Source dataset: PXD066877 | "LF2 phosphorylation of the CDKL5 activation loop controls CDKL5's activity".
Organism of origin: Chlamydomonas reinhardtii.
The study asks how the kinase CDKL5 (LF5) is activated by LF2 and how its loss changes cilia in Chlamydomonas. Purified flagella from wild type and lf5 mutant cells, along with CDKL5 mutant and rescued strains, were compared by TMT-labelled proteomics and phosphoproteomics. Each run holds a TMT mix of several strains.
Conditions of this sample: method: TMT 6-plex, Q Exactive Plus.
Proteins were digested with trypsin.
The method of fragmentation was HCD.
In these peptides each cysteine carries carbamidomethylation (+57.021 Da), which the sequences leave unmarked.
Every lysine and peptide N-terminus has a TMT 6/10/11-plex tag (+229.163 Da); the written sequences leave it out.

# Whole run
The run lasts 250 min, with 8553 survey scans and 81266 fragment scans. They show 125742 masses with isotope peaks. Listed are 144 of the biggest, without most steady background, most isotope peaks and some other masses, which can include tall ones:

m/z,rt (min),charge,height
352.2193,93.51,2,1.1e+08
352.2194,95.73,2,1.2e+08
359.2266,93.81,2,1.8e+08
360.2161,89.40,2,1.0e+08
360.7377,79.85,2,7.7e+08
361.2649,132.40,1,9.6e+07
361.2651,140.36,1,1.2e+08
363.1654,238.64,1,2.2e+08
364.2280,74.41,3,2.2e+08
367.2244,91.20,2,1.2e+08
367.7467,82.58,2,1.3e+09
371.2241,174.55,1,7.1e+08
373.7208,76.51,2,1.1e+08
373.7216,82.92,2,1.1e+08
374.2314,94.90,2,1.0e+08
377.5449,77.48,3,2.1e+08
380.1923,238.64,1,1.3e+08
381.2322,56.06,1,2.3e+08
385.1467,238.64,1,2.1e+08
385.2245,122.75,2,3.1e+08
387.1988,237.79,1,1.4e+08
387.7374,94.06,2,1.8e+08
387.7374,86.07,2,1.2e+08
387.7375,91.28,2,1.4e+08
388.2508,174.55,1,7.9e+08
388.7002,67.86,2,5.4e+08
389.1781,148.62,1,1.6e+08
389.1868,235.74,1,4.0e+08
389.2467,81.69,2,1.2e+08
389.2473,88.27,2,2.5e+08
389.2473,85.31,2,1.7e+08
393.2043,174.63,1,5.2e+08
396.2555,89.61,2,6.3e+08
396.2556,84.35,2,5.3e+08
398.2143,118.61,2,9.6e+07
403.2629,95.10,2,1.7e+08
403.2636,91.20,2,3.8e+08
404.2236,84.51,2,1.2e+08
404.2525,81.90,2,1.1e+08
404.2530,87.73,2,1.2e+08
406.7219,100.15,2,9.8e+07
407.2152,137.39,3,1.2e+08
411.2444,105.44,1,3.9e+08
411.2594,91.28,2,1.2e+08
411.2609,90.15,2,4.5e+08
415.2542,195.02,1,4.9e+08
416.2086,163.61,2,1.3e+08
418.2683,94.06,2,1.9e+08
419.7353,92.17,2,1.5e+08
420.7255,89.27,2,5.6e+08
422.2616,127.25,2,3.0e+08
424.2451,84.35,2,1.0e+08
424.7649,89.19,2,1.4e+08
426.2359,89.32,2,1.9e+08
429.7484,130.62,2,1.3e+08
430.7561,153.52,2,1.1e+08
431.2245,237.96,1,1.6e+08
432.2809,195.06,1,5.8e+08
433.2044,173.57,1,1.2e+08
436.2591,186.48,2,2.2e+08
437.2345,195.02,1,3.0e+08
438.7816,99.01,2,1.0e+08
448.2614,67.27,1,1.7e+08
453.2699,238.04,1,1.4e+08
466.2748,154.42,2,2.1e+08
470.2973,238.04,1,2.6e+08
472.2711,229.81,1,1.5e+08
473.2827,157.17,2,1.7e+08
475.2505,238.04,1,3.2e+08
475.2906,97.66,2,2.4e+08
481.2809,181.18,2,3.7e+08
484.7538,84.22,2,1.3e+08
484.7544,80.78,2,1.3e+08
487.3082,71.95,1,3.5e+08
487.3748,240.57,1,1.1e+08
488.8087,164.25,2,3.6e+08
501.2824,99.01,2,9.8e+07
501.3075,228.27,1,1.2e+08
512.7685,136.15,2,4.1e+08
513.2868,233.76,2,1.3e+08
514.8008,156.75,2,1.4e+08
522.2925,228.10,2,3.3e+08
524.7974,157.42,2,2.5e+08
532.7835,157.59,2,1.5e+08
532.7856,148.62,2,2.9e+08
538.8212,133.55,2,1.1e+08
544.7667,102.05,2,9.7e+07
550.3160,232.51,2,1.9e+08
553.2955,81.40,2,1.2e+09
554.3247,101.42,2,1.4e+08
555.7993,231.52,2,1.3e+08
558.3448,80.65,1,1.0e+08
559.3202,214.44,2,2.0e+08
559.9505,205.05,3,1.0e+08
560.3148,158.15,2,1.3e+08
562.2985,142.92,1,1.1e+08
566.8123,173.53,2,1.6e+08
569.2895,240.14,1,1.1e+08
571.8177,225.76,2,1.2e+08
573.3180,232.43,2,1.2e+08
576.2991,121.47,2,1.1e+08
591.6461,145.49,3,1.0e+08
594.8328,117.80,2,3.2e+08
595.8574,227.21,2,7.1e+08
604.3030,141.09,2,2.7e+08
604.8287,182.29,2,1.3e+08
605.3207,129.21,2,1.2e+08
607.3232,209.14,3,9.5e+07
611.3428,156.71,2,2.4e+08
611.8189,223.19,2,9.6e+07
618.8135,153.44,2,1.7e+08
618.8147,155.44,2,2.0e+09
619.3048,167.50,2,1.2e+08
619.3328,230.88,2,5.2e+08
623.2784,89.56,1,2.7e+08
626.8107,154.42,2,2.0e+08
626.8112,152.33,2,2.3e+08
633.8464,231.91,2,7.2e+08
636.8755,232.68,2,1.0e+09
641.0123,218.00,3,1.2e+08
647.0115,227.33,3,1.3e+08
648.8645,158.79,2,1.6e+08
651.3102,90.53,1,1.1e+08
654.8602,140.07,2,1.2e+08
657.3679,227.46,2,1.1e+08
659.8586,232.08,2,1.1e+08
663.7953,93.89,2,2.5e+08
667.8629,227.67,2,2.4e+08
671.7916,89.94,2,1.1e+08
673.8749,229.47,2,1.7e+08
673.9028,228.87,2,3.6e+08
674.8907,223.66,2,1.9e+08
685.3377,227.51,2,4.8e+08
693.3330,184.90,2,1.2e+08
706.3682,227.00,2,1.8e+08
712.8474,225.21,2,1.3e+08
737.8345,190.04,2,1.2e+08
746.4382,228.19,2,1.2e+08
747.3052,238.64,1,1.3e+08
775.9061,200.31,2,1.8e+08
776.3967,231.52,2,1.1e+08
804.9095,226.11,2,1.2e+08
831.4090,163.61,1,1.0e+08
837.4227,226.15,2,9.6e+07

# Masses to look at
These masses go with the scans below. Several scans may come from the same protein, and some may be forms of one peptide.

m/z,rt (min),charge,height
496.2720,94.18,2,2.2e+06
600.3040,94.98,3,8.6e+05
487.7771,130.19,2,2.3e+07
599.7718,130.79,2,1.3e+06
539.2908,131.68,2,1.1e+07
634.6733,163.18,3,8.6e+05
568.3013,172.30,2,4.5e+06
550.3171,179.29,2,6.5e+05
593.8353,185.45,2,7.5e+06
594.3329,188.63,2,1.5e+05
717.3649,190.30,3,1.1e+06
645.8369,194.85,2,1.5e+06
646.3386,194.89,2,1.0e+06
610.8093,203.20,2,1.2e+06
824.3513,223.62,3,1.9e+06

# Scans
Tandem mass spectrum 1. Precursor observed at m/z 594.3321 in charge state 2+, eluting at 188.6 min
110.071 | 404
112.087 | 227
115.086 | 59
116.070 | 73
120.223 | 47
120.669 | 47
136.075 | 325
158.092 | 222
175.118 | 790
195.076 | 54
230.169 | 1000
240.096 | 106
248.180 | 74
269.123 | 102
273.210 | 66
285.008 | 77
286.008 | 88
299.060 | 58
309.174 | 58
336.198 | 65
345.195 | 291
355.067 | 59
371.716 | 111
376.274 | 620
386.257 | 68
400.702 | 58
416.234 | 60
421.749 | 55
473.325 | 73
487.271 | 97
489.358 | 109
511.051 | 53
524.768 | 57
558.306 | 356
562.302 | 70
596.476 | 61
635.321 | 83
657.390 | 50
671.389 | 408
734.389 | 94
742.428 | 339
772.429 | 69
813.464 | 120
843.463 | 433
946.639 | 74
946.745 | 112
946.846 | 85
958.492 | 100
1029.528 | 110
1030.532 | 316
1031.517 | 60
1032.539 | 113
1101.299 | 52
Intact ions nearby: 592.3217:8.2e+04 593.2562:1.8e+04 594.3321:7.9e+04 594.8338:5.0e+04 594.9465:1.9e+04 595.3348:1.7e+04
Peptide call: DAAALAAAER
Estimated probability: 0.98
Runners-up: none found
Protein: Uncharacterized protein (CHLRE_03g168500v5, A0A2K3DWW6)
Assignments: 175.118 y1, 772.429 y8, 843.463 y9, 345.195 b1, 416.234 b2, 487.271 b3, 558.306 b4, 671.389 b5, 742.428 b6, 813.464 b7, 158.092 y1-NH3, 112.087 Imm-R-NH3, 230.169 whole tag

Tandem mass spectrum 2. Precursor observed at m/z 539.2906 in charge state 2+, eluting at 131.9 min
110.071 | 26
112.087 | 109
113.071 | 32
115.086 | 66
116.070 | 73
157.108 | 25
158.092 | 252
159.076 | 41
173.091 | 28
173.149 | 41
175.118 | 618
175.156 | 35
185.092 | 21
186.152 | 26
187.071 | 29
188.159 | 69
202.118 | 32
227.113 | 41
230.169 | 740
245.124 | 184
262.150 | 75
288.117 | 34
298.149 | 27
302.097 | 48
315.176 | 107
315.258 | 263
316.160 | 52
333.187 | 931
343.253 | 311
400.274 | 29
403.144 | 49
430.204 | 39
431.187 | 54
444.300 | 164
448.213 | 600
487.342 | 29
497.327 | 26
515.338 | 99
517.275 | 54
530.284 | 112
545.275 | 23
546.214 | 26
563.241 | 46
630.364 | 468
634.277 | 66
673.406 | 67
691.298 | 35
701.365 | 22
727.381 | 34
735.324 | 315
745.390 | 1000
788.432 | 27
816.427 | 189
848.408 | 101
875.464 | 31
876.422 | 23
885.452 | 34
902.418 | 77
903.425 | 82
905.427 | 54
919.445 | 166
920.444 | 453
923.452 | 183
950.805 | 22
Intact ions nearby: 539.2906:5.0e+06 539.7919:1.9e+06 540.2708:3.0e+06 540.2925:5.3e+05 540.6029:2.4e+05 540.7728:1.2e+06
Peptide call: ITADDASR
Estimated probability: 0.99
Runners-up: none found
Protein: Uncharacterized protein (CHLRE_04g215250v5, A0A2K3DTS5)
Assignments: 175.118 y1, 262.150 y2, 333.187 y3, 448.213 y4, 563.241 y5, 634.277 y6, 735.324 y7, 343.253 b1, 444.300 b2, 515.338 b3, 630.364 b4, 745.390 b5, 816.427 b6, 157.108 y1-H2O, 158.092 y1-NH3, 245.124 y2-NH3, 315.176 y3-H2O, 316.160 y3-NH3, 430.204 y4-H2O, 431.187 y4-NH3, 546.214 y5-NH3, 497.327 b3-H2O, 727.381 b5-H2O, 885.452 b7-H2O, 315.258 a1, 487.342 a3, 788.432 a6, 530.284 p-H2O^2, 159.076 internal AS, 173.091 internal TA, 187.071 internal AD, 288.117 internal TAD, 302.097 internal ADD, 403.144 internal TADD, 112.087 Imm-R-NH3, 230.169 whole tag

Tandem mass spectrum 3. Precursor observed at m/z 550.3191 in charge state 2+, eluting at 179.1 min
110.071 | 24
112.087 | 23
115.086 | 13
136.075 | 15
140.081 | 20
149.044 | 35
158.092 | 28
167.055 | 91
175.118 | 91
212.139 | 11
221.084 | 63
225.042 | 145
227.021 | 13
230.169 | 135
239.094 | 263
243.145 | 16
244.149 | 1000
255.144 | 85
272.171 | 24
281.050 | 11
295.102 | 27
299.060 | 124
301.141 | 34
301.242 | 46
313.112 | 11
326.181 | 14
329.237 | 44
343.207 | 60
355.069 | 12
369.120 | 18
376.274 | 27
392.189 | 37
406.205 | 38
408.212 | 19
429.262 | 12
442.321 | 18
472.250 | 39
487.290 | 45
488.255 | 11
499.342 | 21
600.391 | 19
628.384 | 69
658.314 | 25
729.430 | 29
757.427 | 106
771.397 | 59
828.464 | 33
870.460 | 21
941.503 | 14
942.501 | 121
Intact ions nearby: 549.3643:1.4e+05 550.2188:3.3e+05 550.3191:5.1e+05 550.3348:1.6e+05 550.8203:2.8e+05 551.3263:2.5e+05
Peptide call: VLGEEAPR
Estimated probability: 0.99
Runners-up: none found
Protein: Uncharacterized protein (CHLRE_12g512650v5, A0A2K3D2I1)
Assignments: 175.118 y1, 272.171 y2, 343.207 y3, 472.250 y4, 658.314 y6, 771.397 y7, 329.237 b1, 442.321 b2, 499.342 b3, 628.384 b4, 757.427 b5, 828.464 b6, 158.092 y1-NH3, 255.144 y2-NH3, 326.181 y3-NH3, 301.242 a1, 600.391 a4, 729.430 a5, 112.087 Imm-R-NH3, 230.169 whole tag

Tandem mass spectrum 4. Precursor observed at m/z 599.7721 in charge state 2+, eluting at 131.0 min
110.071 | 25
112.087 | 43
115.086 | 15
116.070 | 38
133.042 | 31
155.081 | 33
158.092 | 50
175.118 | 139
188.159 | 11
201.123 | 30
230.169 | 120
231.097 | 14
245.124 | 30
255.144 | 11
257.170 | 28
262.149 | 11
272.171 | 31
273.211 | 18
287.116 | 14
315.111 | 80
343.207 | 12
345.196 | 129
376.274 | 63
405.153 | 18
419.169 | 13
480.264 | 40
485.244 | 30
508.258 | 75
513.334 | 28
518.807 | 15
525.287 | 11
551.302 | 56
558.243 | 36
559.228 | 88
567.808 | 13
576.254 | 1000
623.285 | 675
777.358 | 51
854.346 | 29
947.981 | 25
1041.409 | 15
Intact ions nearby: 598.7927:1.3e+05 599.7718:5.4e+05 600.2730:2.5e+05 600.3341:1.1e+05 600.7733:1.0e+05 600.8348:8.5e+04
Peptide call: DYDPGCSR
Estimated probability: 0.99
Runners-up: none found
Protein: TRP-like ion channel (CHLRE_10g452950v5, Q0Z852)
Assignments: 175.118 y1, 262.149 y2, 576.254 y5, 854.346 y7, 345.196 b1, 508.258 b2, 623.285 b3, 777.358 b5, 158.092 y1-NH3, 245.124 y2-NH3, 405.153 y3-NH3, 231.097 y4-H2O^2, 558.243 y5-H2O, 559.228 y5-NH3, 480.264 a2, 155.081 internal PG, 315.111 internal PGC, 112.087 Imm-R-NH3, 133.042 Imm-C(cam), 230.169 whole tag

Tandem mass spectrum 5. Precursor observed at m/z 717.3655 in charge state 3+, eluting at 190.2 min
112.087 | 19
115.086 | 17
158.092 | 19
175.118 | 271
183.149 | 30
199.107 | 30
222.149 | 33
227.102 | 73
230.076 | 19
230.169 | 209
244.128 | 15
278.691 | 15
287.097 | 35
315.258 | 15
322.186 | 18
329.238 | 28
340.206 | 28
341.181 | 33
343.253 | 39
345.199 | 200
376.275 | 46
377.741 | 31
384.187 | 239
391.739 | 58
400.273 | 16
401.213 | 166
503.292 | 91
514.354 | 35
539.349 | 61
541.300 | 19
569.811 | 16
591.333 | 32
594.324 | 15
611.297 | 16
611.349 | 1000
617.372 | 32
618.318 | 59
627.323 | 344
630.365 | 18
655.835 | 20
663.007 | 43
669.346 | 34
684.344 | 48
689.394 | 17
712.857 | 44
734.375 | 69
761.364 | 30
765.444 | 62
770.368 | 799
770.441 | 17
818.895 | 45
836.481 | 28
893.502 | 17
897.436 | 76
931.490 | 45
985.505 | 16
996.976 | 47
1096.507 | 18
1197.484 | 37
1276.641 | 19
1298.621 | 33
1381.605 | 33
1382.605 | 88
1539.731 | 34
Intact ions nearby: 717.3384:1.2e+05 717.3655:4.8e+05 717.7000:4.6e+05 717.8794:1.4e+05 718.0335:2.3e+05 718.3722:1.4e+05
Peptide call: LGRPEAGGGGGDGGGDPIPER
Estimated probability: 0.99
Runners-up: none found
Protein: Uncharacterized protein (CHLRE_16g683147v5, A0A2K3CW18)
Assignments: 175.118 y1, 401.213 y3, 611.349 y5, 897.436 y9, 343.253 b1, 400.273 b2, 278.691 b3^2, 391.739 b5^2, 541.300 b10^2, 569.811 b11^2, 627.323 b12^2, 655.835 b13^2, 684.344 b14^2, 712.857 b15^2, 1539.731 b16, 770.368 b16^2, 818.895 b17^2, 158.092 y1-NH3, 384.187 y3-NH3, 594.324 y5-NH3, 539.349 b3-NH3, 765.444 b5-NH3, 836.481 b6-NH3, 893.502 b7-NH3, 618.318 b12-H2O^2, 761.364 b16-H2O^2, 315.258 a1, 199.107 internal PE-CO, 227.102 internal PE, 230.076 internal GGD, 287.097 internal GGGD, 112.087 Imm-R-NH3, 230.169 whole tag

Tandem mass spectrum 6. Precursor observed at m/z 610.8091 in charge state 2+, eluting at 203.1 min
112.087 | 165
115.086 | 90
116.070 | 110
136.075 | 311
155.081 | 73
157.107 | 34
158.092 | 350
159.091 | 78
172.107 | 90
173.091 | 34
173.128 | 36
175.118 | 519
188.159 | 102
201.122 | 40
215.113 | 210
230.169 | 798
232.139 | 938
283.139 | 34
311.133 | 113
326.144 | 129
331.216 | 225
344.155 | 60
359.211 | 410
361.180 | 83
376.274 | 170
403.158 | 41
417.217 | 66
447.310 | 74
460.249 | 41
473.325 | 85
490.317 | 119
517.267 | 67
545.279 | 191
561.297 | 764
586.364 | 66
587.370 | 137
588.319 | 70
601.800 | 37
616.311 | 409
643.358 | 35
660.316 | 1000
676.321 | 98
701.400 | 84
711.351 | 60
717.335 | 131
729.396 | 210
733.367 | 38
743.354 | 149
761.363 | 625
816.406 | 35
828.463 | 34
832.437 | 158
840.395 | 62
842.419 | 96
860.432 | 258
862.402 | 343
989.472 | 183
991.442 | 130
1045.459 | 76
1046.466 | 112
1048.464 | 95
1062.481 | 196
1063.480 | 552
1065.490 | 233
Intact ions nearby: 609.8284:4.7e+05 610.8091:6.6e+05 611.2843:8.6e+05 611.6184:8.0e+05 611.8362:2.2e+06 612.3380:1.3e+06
Peptide call: EWDTVEGR
Estimated probability: 0.99
Runners-up: none found
Protein: Uncharacterized protein (CHLRE_16g683147v5, A0A2K3CW18)
Assignments: 175.118 y1, 232.139 y2, 361.180 y3, 460.249 y4, 561.297 y5, 676.321 y6, 862.402 y7, 359.211 b1, 660.316 b3, 761.363 b4, 860.432 b5, 989.472 b6, 157.107 y1-H2O, 158.092 y1-NH3, 215.113 y2-NH3, 344.155 y3-NH3, 743.354 b4-H2O, 842.419 b5-H2O, 331.216 a1, 733.367 a4, 832.437 a5, 601.800 p-H2O^2, 173.128 internal TV-CO, 201.122 internal TV, 403.158 internal WDT, 112.087 Imm-R-NH3, 159.091 Imm-W, 230.169 whole tag

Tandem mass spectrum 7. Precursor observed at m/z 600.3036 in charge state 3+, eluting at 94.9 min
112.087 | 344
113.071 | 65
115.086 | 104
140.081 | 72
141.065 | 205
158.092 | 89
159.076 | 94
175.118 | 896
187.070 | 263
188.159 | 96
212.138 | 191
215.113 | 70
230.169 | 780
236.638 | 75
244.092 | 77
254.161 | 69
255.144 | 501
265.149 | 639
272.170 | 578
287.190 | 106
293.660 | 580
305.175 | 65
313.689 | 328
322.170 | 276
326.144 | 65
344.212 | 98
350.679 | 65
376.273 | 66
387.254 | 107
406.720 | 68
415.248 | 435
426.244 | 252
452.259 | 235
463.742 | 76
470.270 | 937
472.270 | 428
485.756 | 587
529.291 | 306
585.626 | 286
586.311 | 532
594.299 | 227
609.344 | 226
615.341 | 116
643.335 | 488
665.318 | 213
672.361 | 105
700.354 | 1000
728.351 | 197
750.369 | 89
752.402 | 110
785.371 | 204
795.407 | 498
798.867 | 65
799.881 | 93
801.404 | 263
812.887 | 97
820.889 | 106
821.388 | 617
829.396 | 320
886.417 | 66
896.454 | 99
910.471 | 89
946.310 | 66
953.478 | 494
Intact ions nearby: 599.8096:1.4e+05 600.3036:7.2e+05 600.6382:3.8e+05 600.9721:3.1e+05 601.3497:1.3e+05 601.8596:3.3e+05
Peptide call: GGAGGGGGEGTGERPTPR
Estimated probability: 0.99
Runners-up: none found
Protein: Inositol polyphosphate-related phosphatase domain-containing protein (CHLRE_11g467546v5, A0A2K3D791)
Assignments: 175.118 y1, 272.170 y2, 470.270 y4, 313.689 y5^2, 406.720 y7^2, 485.756 y9^2, 728.351 y16^2, 287.190 b1, 344.212 b2, 415.248 b3, 472.270 b4, 529.291 b5, 586.311 b6, 643.335 b7, 700.354 b8, 829.396 b9, 886.417 b10, 665.318 b14^2, 812.887 b17^2, 158.092 y1-NH3, 254.161 y2-H2O, 255.144 y2-NH3, 452.259 y4-H2O, 609.344 y5-NH3, 305.175 y5-NH3^2, 795.407 y7-NH3, 896.454 y8-NH3, 953.478 y9-NH3, 387.254 a3, 615.341 a7, 672.361 a8, 801.404 a9, 594.299 p-H2O^3, 141.065 internal GT-H2O, 159.076 internal GT, 187.070 internal GE, 244.092 internal GGE, 112.087 Imm-R-NH3, 230.169 whole tag

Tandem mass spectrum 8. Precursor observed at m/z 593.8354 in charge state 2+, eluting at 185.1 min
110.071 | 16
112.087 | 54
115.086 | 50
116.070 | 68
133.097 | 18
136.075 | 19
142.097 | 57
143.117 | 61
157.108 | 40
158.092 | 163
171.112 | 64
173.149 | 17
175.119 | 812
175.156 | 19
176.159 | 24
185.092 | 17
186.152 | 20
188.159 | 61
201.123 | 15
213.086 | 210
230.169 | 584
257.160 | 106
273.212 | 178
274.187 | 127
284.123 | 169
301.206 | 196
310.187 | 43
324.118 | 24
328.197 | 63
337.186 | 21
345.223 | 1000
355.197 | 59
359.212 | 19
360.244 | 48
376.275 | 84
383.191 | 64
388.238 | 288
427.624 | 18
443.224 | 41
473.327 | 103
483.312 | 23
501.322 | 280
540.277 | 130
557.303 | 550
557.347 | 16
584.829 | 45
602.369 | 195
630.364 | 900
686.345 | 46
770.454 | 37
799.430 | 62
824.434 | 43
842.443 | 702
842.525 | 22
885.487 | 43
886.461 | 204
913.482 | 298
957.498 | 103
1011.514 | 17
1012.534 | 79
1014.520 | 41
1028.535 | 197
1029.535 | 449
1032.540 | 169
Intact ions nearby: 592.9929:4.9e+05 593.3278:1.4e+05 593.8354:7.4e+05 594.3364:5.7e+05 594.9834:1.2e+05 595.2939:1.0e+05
Peptide call: ASLEPDAVR
Estimated probability: 0.99
Runners-up: none found
Protein: Uncharacterized protein (CHLRE_04g215250v5, A0A2K3DTS5)
Assignments: 175.119 y1, 274.187 y2, 345.223 y3, 557.303 y5, 686.345 y6, 799.430 y7, 886.461 y8, 301.206 b1, 388.238 b2, 501.322 b3, 630.364 b4, 842.443 b6, 913.482 b7, 157.108 y1-H2O, 158.092 y1-NH3, 257.160 y2-NH3, 328.197 y3-NH3, 443.224 y4-NH3, 540.277 y5-NH3, 483.312 b3-H2O, 824.434 b6-H2O, 273.212 a1, 360.244 a2, 473.327 a3, 602.369 a4, 885.487 a7, 584.829 p-H2O^2, 143.117 internal AV-CO, 171.112 internal AV, 185.092 internal PD-CO, 201.123 internal SL, 213.086 internal PD, 284.123 internal PDA, 383.191 internal PDAV, 112.087 Imm-R-NH3, 230.169 whole tag

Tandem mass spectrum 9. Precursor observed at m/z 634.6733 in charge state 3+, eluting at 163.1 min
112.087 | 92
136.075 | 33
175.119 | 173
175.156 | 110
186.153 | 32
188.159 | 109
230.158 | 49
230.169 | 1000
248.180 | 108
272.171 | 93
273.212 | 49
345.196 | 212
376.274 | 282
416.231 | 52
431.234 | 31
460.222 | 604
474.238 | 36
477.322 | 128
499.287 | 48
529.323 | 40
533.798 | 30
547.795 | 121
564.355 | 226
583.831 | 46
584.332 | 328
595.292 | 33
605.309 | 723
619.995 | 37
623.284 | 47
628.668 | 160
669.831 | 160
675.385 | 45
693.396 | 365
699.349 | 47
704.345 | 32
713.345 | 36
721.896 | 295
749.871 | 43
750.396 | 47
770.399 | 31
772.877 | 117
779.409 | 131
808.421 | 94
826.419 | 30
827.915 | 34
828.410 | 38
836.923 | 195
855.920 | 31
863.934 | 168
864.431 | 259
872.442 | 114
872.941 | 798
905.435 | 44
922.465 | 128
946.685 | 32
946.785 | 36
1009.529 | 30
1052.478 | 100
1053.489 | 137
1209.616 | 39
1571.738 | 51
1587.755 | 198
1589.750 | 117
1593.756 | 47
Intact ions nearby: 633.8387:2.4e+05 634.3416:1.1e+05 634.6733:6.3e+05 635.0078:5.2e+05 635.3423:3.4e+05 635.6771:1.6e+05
Peptide call: DDYKNDESTK
Estimated probability: 0.99
Runners-up: none found
Protein: TIR domain-containing protein (CHLRE_06g278186v5, A0A2K3DP27)
Assignments: 376.274 y1, 477.322 y2, 564.355 y3, 693.396 y4, 808.421 y5, 922.465 y6, 721.896 y8^2, 779.409 y9^2, 345.196 b1, 460.222 b2, 623.284 b3, 547.795 b5^2, 1209.616 b6, 605.309 b6^2, 669.831 b7^2, 713.345 b8^2, 230.158 y2-H2O^2, 675.385 y4-H2O, 905.435 y6-NH3, 770.399 y9-H2O^2, 704.345 b8-H2O^2, 595.292 a3, 628.668 p-H2O^3, 750.396 internal DYKN, 136.075 Imm-Y, 230.169 whole tag

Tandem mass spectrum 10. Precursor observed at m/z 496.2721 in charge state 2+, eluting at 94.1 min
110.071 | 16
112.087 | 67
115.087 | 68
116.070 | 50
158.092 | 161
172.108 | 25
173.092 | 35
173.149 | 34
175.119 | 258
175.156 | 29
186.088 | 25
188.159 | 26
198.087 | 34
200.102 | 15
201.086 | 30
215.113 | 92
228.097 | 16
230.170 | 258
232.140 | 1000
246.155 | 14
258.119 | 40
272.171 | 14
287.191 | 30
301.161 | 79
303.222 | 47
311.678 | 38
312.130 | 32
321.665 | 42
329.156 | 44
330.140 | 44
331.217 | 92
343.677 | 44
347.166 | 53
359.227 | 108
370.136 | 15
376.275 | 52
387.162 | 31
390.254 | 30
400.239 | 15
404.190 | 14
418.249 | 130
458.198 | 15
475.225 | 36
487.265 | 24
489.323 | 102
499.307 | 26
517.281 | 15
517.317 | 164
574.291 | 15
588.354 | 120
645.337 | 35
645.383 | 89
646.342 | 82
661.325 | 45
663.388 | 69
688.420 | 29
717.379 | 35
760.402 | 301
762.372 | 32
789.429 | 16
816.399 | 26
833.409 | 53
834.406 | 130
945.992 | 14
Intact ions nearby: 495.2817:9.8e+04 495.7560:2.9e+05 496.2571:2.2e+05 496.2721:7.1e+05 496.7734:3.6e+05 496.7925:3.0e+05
Peptide call: TSVAGN[Deamidated]GR
Estimated probability: 0.99
Runners-up: none found
Protein: Uncharacterized protein (CHLRE_16g683147v5, A0A2K3CW18)
Assignments: 175.119 y1, 232.140 y2, 347.166 y3, 404.190 y4, 475.225 y5, 574.291 y6, 661.325 y7, 331.217 b1, 418.249 b2, 517.317 b3, 588.354 b4, 760.402 b6, 158.092 y1-NH3, 215.113 y2-NH3, 329.156 y3-H2O, 330.140 y3-NH3, 387.162 y4-NH3, 458.198 y5-NH3, 400.239 b2-H2O, 499.307 b3-H2O, 303.222 a1, 390.254 a2, 489.323 a3, 487.265 p-H2O^2, 112.087 Imm-R-NH3, 230.170 whole tag

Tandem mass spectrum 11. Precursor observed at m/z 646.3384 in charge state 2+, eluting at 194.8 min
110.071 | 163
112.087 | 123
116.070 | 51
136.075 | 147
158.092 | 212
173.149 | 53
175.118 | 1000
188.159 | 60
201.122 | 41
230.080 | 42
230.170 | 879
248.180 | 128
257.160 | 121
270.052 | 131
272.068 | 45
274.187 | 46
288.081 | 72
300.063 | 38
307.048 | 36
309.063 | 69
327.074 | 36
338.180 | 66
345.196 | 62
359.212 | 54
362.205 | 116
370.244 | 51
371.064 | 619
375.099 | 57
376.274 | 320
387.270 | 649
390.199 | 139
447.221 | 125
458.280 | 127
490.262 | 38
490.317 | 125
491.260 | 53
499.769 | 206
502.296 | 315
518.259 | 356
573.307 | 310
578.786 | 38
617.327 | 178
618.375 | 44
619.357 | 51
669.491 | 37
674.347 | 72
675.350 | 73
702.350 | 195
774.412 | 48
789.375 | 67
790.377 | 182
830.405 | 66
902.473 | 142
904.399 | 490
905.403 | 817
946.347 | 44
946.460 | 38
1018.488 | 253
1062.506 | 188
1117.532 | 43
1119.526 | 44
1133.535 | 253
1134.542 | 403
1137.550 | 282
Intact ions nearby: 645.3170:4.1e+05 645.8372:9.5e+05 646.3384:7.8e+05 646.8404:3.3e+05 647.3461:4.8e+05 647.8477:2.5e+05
Peptide call: CGAVGDDLVR via the M+1 peak
Estimated probability: 0.99
Runners-up: none found
Protein: Uncharacterized protein (CHLRE_04g215250v5, A0A2K3DTS5)
Assignments: 175.118 y1, 274.187 y2, 387.270 y3, 502.296 y4, 390.199 b1, 447.221 b2, 518.259 b3, 617.327 b4, 674.347 b5, 789.375 b6, 904.399 b7, 158.092 y1-NH3, 257.160 y2-NH3, 370.244 y3-NH3, 362.205 a1, 490.262 a3, 288.081 internal GDD, 112.087 Imm-R-NH3, 230.170 whole tag, 675.350 b5 M+1, 790.377 b6 M+1, 905.403 b7 M+1

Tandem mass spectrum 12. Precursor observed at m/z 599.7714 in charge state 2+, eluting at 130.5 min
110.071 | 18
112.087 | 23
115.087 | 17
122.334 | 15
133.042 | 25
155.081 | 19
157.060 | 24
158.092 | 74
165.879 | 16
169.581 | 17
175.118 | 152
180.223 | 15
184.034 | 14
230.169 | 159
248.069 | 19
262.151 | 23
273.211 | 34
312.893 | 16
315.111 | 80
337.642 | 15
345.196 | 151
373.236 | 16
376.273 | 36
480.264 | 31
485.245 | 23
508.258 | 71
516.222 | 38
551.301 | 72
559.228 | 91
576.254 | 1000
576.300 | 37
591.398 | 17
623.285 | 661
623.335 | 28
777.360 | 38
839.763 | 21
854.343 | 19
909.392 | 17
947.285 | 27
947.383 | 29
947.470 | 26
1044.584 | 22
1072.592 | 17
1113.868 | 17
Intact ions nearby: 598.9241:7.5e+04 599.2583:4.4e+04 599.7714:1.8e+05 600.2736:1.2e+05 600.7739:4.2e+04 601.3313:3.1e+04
The same precursor as scan 4. Recurring here: that scan's b1, b2, b3, b5, y1, y2, y5 and y7.
Peptide call: DYDPGCSR
Estimated probability: 0.99
Runners-up: none found
Protein: TRP-like ion channel (CHLRE_10g452950v5, Q0Z852)
Assignments: 175.118 y1, 262.151 y2, 576.254 y5, 854.343 y7, 345.196 b1, 508.258 b2, 623.285 b3, 777.360 b5, 158.092 y1-NH3, 559.228 y5-NH3, 480.264 a2, 155.081 internal PG, 248.069 internal CS, 315.111 internal PGC, 112.087 Imm-R-NH3, 133.042 Imm-C(cam), 230.169 whole tag

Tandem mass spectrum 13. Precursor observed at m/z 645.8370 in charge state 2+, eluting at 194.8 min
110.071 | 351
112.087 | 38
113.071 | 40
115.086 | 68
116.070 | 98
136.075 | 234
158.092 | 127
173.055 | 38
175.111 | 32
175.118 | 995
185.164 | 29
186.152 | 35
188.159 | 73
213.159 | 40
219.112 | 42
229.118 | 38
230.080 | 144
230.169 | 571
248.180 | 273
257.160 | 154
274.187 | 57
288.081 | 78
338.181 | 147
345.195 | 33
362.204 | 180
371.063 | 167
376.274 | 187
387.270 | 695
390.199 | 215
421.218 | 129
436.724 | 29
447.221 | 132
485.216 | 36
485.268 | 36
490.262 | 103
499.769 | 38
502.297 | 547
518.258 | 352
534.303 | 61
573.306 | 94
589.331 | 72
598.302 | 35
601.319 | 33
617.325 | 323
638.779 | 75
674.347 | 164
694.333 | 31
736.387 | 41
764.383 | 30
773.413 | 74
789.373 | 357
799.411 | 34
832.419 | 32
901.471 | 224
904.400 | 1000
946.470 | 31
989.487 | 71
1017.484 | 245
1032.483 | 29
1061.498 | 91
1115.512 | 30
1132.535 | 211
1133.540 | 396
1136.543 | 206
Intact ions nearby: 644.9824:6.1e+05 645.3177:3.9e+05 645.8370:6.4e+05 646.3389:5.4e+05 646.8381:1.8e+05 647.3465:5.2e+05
Peptide call: CGAVGDDLVR
Estimated probability: 0.99
Runners-up: none found
Protein: Uncharacterized protein (CHLRE_04g215250v5, A0A2K3DTS5)
Assignments: 175.118 y1, 274.187 y2, 387.270 y3, 502.297 y4, 773.413 y7, 901.471 y9, 390.199 b1, 447.221 b2, 518.258 b3, 617.325 b4, 674.347 b5, 789.373 b6, 904.400 b7, 1017.484 b8, 158.092 y1-NH3, 257.160 y2-NH3, 485.268 y4-NH3, 362.204 a1, 490.262 a3, 589.331 a4, 989.487 a8, 173.055 internal GD, 185.164 internal LV-CO, 213.159 internal LV, 229.118 internal DL, 288.081 internal GDD, 112.087 Imm-R-NH3, 230.169 whole tag

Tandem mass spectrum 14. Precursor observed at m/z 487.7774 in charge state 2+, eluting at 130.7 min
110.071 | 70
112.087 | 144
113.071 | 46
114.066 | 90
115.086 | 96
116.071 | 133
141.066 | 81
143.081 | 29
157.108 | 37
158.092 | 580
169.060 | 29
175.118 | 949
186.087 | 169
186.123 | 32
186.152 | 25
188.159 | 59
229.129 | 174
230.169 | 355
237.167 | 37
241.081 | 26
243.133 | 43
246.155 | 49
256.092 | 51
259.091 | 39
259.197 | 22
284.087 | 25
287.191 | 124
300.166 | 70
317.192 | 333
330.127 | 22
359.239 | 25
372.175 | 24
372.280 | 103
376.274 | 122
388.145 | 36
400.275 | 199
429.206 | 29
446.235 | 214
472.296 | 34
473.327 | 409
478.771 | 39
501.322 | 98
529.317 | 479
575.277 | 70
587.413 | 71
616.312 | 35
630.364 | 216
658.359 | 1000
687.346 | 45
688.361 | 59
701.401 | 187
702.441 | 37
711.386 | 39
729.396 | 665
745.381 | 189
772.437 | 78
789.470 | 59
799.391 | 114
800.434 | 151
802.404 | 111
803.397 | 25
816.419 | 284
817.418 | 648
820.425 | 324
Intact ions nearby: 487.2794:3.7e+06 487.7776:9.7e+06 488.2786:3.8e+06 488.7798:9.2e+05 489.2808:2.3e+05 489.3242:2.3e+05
Peptide call: GLEEAAR
Estimated probability: 0.95
Runners-up: none found
Protein: Uncharacterized protein (CHLRE_04g215250v5, A0A2K3DTS5)
Assignments: 175.118 y1, 246.155 y2, 317.192 y3, 446.235 y4, 575.277 y5, 688.361 y6, 287.191 b1, 400.275 b2, 529.317 b3, 658.359 b4, 729.396 b5, 800.434 b6, 157.108 y1-H2O, 158.092 y1-NH3, 229.129 y2-NH3, 300.166 y3-NH3, 429.206 y4-NH3, 711.386 b5-H2O, 259.197 a1, 372.280 a2, 501.322 a3, 630.364 a4, 701.401 a5, 772.437 a6, 478.771 p-H2O^2, 115.086 internal AA-CO, 143.081 internal AA, 241.081 internal EE-H2O, 243.133 internal LE, 259.091 internal EE, 330.127 internal EEA, 372.175 internal LEE, 112.087 Imm-R-NH3, 230.169 whole tag

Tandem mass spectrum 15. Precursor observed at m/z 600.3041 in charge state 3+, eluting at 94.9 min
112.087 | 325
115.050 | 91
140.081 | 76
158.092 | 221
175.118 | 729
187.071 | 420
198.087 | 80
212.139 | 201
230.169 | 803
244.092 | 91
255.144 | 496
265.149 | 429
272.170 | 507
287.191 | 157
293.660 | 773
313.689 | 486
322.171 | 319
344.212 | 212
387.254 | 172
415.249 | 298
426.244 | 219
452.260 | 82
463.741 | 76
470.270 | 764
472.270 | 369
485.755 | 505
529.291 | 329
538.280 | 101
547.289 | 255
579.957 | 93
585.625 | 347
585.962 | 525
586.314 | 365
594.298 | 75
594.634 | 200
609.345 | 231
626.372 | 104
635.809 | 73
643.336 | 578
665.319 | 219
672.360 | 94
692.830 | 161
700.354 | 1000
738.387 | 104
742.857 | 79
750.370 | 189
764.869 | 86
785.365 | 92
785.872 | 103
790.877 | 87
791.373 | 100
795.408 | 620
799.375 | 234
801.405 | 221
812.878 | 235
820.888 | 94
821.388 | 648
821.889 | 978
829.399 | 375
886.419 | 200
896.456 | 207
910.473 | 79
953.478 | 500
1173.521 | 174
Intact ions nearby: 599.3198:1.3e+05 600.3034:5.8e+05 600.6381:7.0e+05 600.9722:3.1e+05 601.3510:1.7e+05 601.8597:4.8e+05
The same precursor as scan 7 and at about the same time. The peaks in common include that scan's b9, b10, b14^2, y1, y2, y4, y5^2 and y9^2.
Peptide call: GGAGGGGGEGTGERPTPR
Estimated probability: 0.99
Runners-up: none found
Protein: Inositol polyphosphate-related phosphatase domain-containing protein (CHLRE_11g467546v5, A0A2K3D791)
Assignments: 175.118 y1, 272.170 y2, 470.270 y4, 626.372 y5, 313.689 y5^2, 485.755 y9^2, 635.809 y13^2, 692.830 y15^2, 287.191 b1, 344.212 b2, 415.249 b3, 472.270 b4, 529.291 b5, 586.314 b6, 643.336 b7, 700.354 b8, 829.399 b9, 886.419 b10, 1173.521 b13, 665.319 b14^2, 158.092 y1-NH3, 255.144 y2-NH3, 452.260 y4-H2O, 609.345 y5-NH3, 738.387 y6-NH3, 795.408 y7-NH3, 896.456 y8-NH3, 953.478 y9-NH3, 387.254 a3, 672.360 a8, 801.405 a9, 594.298 p-H2O^3, 115.050 internal GG, 187.071 internal GE, 244.092 internal GGE, 112.087 Imm-R-NH3, 230.169 whole tag

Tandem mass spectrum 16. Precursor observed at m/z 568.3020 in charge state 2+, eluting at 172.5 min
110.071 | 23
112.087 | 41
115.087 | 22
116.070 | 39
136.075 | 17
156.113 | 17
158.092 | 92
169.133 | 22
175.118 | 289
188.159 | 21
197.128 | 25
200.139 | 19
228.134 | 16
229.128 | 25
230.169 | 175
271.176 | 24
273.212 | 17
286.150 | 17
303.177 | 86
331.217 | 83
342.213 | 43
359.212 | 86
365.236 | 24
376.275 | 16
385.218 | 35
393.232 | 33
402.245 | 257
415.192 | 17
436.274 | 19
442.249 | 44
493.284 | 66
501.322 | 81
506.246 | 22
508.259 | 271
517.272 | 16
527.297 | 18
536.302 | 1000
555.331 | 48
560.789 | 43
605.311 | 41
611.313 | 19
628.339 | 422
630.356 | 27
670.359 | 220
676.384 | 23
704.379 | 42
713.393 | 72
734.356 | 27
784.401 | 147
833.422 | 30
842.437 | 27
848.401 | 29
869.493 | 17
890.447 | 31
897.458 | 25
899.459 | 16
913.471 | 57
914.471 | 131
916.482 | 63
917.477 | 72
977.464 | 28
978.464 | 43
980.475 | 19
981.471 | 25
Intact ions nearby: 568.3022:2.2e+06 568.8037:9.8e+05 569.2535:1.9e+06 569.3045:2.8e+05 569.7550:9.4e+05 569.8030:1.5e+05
Peptide call: YDPVEGAR
Estimated probability: 0.99
Runners-up: none found
Protein: TRP-like ion channel (CHLRE_10g452950v5, Q0Z852)
Assignments: 175.118 y1, 303.177 y3, 628.339 y6, 393.232 b1, 508.259 b2, 605.311 b3, 704.379 b4, 833.422 b5, 890.447 b6, 158.092 y1-NH3, 229.128 y2-NH3, 286.150 y3-NH3, 415.192 y4-NH3, 611.313 y6-NH3, 365.236 a1, 676.384 a4, 112.087 Imm-R-NH3, 136.075 Imm-Y, 230.169 whole tag

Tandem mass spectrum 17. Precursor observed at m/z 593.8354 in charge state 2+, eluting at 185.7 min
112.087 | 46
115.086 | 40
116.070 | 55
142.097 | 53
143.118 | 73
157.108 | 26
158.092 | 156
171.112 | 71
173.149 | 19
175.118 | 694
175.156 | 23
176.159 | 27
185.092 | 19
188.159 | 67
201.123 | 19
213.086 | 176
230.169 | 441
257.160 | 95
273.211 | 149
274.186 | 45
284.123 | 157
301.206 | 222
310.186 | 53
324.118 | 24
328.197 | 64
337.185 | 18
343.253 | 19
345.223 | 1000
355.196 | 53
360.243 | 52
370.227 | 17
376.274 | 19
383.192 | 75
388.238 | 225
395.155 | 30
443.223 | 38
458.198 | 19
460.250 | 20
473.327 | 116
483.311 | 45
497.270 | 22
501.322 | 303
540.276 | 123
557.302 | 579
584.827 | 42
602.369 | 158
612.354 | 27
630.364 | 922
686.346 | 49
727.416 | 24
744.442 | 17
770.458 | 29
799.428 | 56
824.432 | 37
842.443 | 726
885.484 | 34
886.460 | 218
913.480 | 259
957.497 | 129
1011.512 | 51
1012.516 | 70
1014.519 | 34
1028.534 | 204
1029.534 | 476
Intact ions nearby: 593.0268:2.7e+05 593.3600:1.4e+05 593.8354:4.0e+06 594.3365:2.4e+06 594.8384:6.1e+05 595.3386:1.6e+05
Same precursor as scan 8. The peaks in common include scan 8's b7, y1, y2, y3, y5, y6, y7 and y8.
Peptide call: ASLEPDAVR
Estimated probability: 0.99
Runners-up: none found
Protein: Uncharacterized protein (CHLRE_04g215250v5, A0A2K3DTS5)
Assignments: 175.118 y1, 274.186 y2, 345.223 y3, 460.250 y4, 557.302 y5, 686.346 y6, 799.428 y7, 886.460 y8, 301.206 b1, 388.238 b2, 501.322 b3, 630.364 b4, 727.416 b5, 842.443 b6, 913.480 b7, 157.108 y1-H2O, 158.092 y1-NH3, 257.160 y2-NH3, 328.197 y3-NH3, 443.223 y4-NH3, 540.276 y5-NH3, 370.227 b2-H2O, 483.311 b3-H2O, 612.354 b4-H2O, 824.432 b6-H2O, 273.211 a1, 360.243 a2, 473.327 a3, 602.369 a4, 885.484 a7, 584.827 p-H2O^2, 143.118 internal AV-CO, 171.112 internal AV, 185.092 internal PD-CO, 201.123 internal SL, 213.086 internal PD, 284.123 internal PDA, 383.192 internal PDAV, 112.087 Imm-R-NH3, 230.169 whole tag

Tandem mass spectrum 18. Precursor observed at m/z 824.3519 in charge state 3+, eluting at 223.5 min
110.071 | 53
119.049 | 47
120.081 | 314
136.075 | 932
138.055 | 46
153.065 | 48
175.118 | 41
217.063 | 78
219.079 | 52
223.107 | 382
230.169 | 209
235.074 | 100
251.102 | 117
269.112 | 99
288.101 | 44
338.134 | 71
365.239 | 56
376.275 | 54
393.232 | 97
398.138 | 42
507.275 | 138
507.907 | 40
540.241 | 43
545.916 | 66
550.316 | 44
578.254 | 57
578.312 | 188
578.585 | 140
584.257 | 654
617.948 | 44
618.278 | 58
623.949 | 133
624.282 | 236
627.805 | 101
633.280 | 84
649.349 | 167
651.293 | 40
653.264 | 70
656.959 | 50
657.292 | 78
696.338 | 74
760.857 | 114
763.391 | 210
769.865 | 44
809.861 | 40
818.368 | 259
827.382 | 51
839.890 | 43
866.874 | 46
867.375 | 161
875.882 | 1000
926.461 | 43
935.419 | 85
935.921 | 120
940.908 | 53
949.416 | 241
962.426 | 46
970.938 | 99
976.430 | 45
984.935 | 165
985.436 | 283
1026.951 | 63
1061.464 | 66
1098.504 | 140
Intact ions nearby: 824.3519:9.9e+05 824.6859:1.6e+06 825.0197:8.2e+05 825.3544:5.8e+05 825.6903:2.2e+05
Peptide call: YNAANYGDRHEDDFAM[Oxidation]SYS
Estimated probability: 0.99
Runners-up: none found
Protein: Uncharacterized protein (CHLRE_04g215250v5, A0A2K3DTS5)
Assignments: 269.112 y2, 393.232 b1, 507.275 b2, 578.312 b3, 649.349 b4, 763.391 b5, 926.461 b6, 1098.504 b8, 627.805 b9^2, 696.338 b10^2, 760.857 b11^2, 818.368 b12^2, 875.882 b13^2, 949.416 b14^2, 984.935 b15^2, 251.102 y2-H2O, 338.134 y3-H2O, 809.861 b12-NH3^2, 866.874 b13-H2O^2, 867.375 b13-NH3^2, 940.908 b14-NH3^2, 976.430 b15-NH3^2, 365.239 a1, 550.316 a3, 217.063 internal M[Oxidation]S-H2O, 219.079 internal AM[Oxidation], 235.074 internal M[Oxidation]S, 398.138 internal M[Oxidation]SY, 110.071 Imm-H, 120.081 Imm-F, 136.075 Imm-Y, 230.169 whole tag, 985.436 b15^2 M+1

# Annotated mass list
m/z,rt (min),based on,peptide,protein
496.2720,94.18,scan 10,TSVAGN[Deamidated]GR,Uncharacterized protein (A0A2K3CW18)
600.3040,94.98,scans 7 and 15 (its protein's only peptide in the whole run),GGAGGGGGEGTGERPTPR,Inositol polyphosphate-related phosphatase domain-containing protein (A0A2K3D791) (rests on one peptide)
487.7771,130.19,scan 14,GLEEAAR,Uncharacterized protein (A0A2K3DTS5)
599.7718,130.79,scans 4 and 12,DYDPGCSR,TRP-like ion channel (Q0Z852)
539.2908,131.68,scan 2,ITADDASR,Uncharacterized protein (A0A2K3DTS5)
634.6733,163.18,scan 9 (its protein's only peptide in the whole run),DDYKNDESTK,TIR domain-containing protein (A0A2K3DP27) (rests on one peptide)
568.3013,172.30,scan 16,YDPVEGAR,TRP-like ion channel (Q0Z852)
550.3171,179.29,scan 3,VLGEEAPR,Uncharacterized protein (A0A2K3D2I1)
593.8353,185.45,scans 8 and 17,ASLEPDAVR,Uncharacterized protein (A0A2K3DTS5)
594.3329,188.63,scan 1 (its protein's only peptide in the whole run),DAAALAAAER,Uncharacterized protein (A0A2K3DWW6) (rests on one peptide)
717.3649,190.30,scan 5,LGRPEAGGGGGDGGGDPIPER,Uncharacterized protein (A0A2K3CW18)
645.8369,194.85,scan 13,CGAVGDDLVR,Uncharacterized protein (A0A2K3DTS5)
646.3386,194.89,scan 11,CGAVGDDLVR via the M+1 peak,Uncharacterized protein (A0A2K3DTS5)
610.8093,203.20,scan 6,EWDTVEGR,Uncharacterized protein (A0A2K3CW18)
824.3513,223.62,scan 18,YNAANYGDRHEDDFAM[Oxidation]SYS,Uncharacterized protein (A0A2K3DTS5)

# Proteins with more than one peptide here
- Scans 2, 8, 11, 13, 14, 17 and 18: 5 peptides of Uncharacterized protein (CHLRE_04g215250v5, A0A2K3DTS5). These scans cover residues 489-497, 900-909, 1531-1538, 2057-2063 and 2444-2462 of its 2462 residues.
- Scans 4, 12 and 16: 2 peptides of TRP-like ion channel (CHLRE_10g452950v5, Q0Z852). These scans cover residues 224-231 and 243-250 of its 901 residues.
- Scans 5, 6 and 10: 3 peptides of Uncharacterized protein (CHLRE_16g683147v5, A0A2K3CW18). These scans cover residues 165-185, 924-931 and 1278-1285 of its 1488 residues.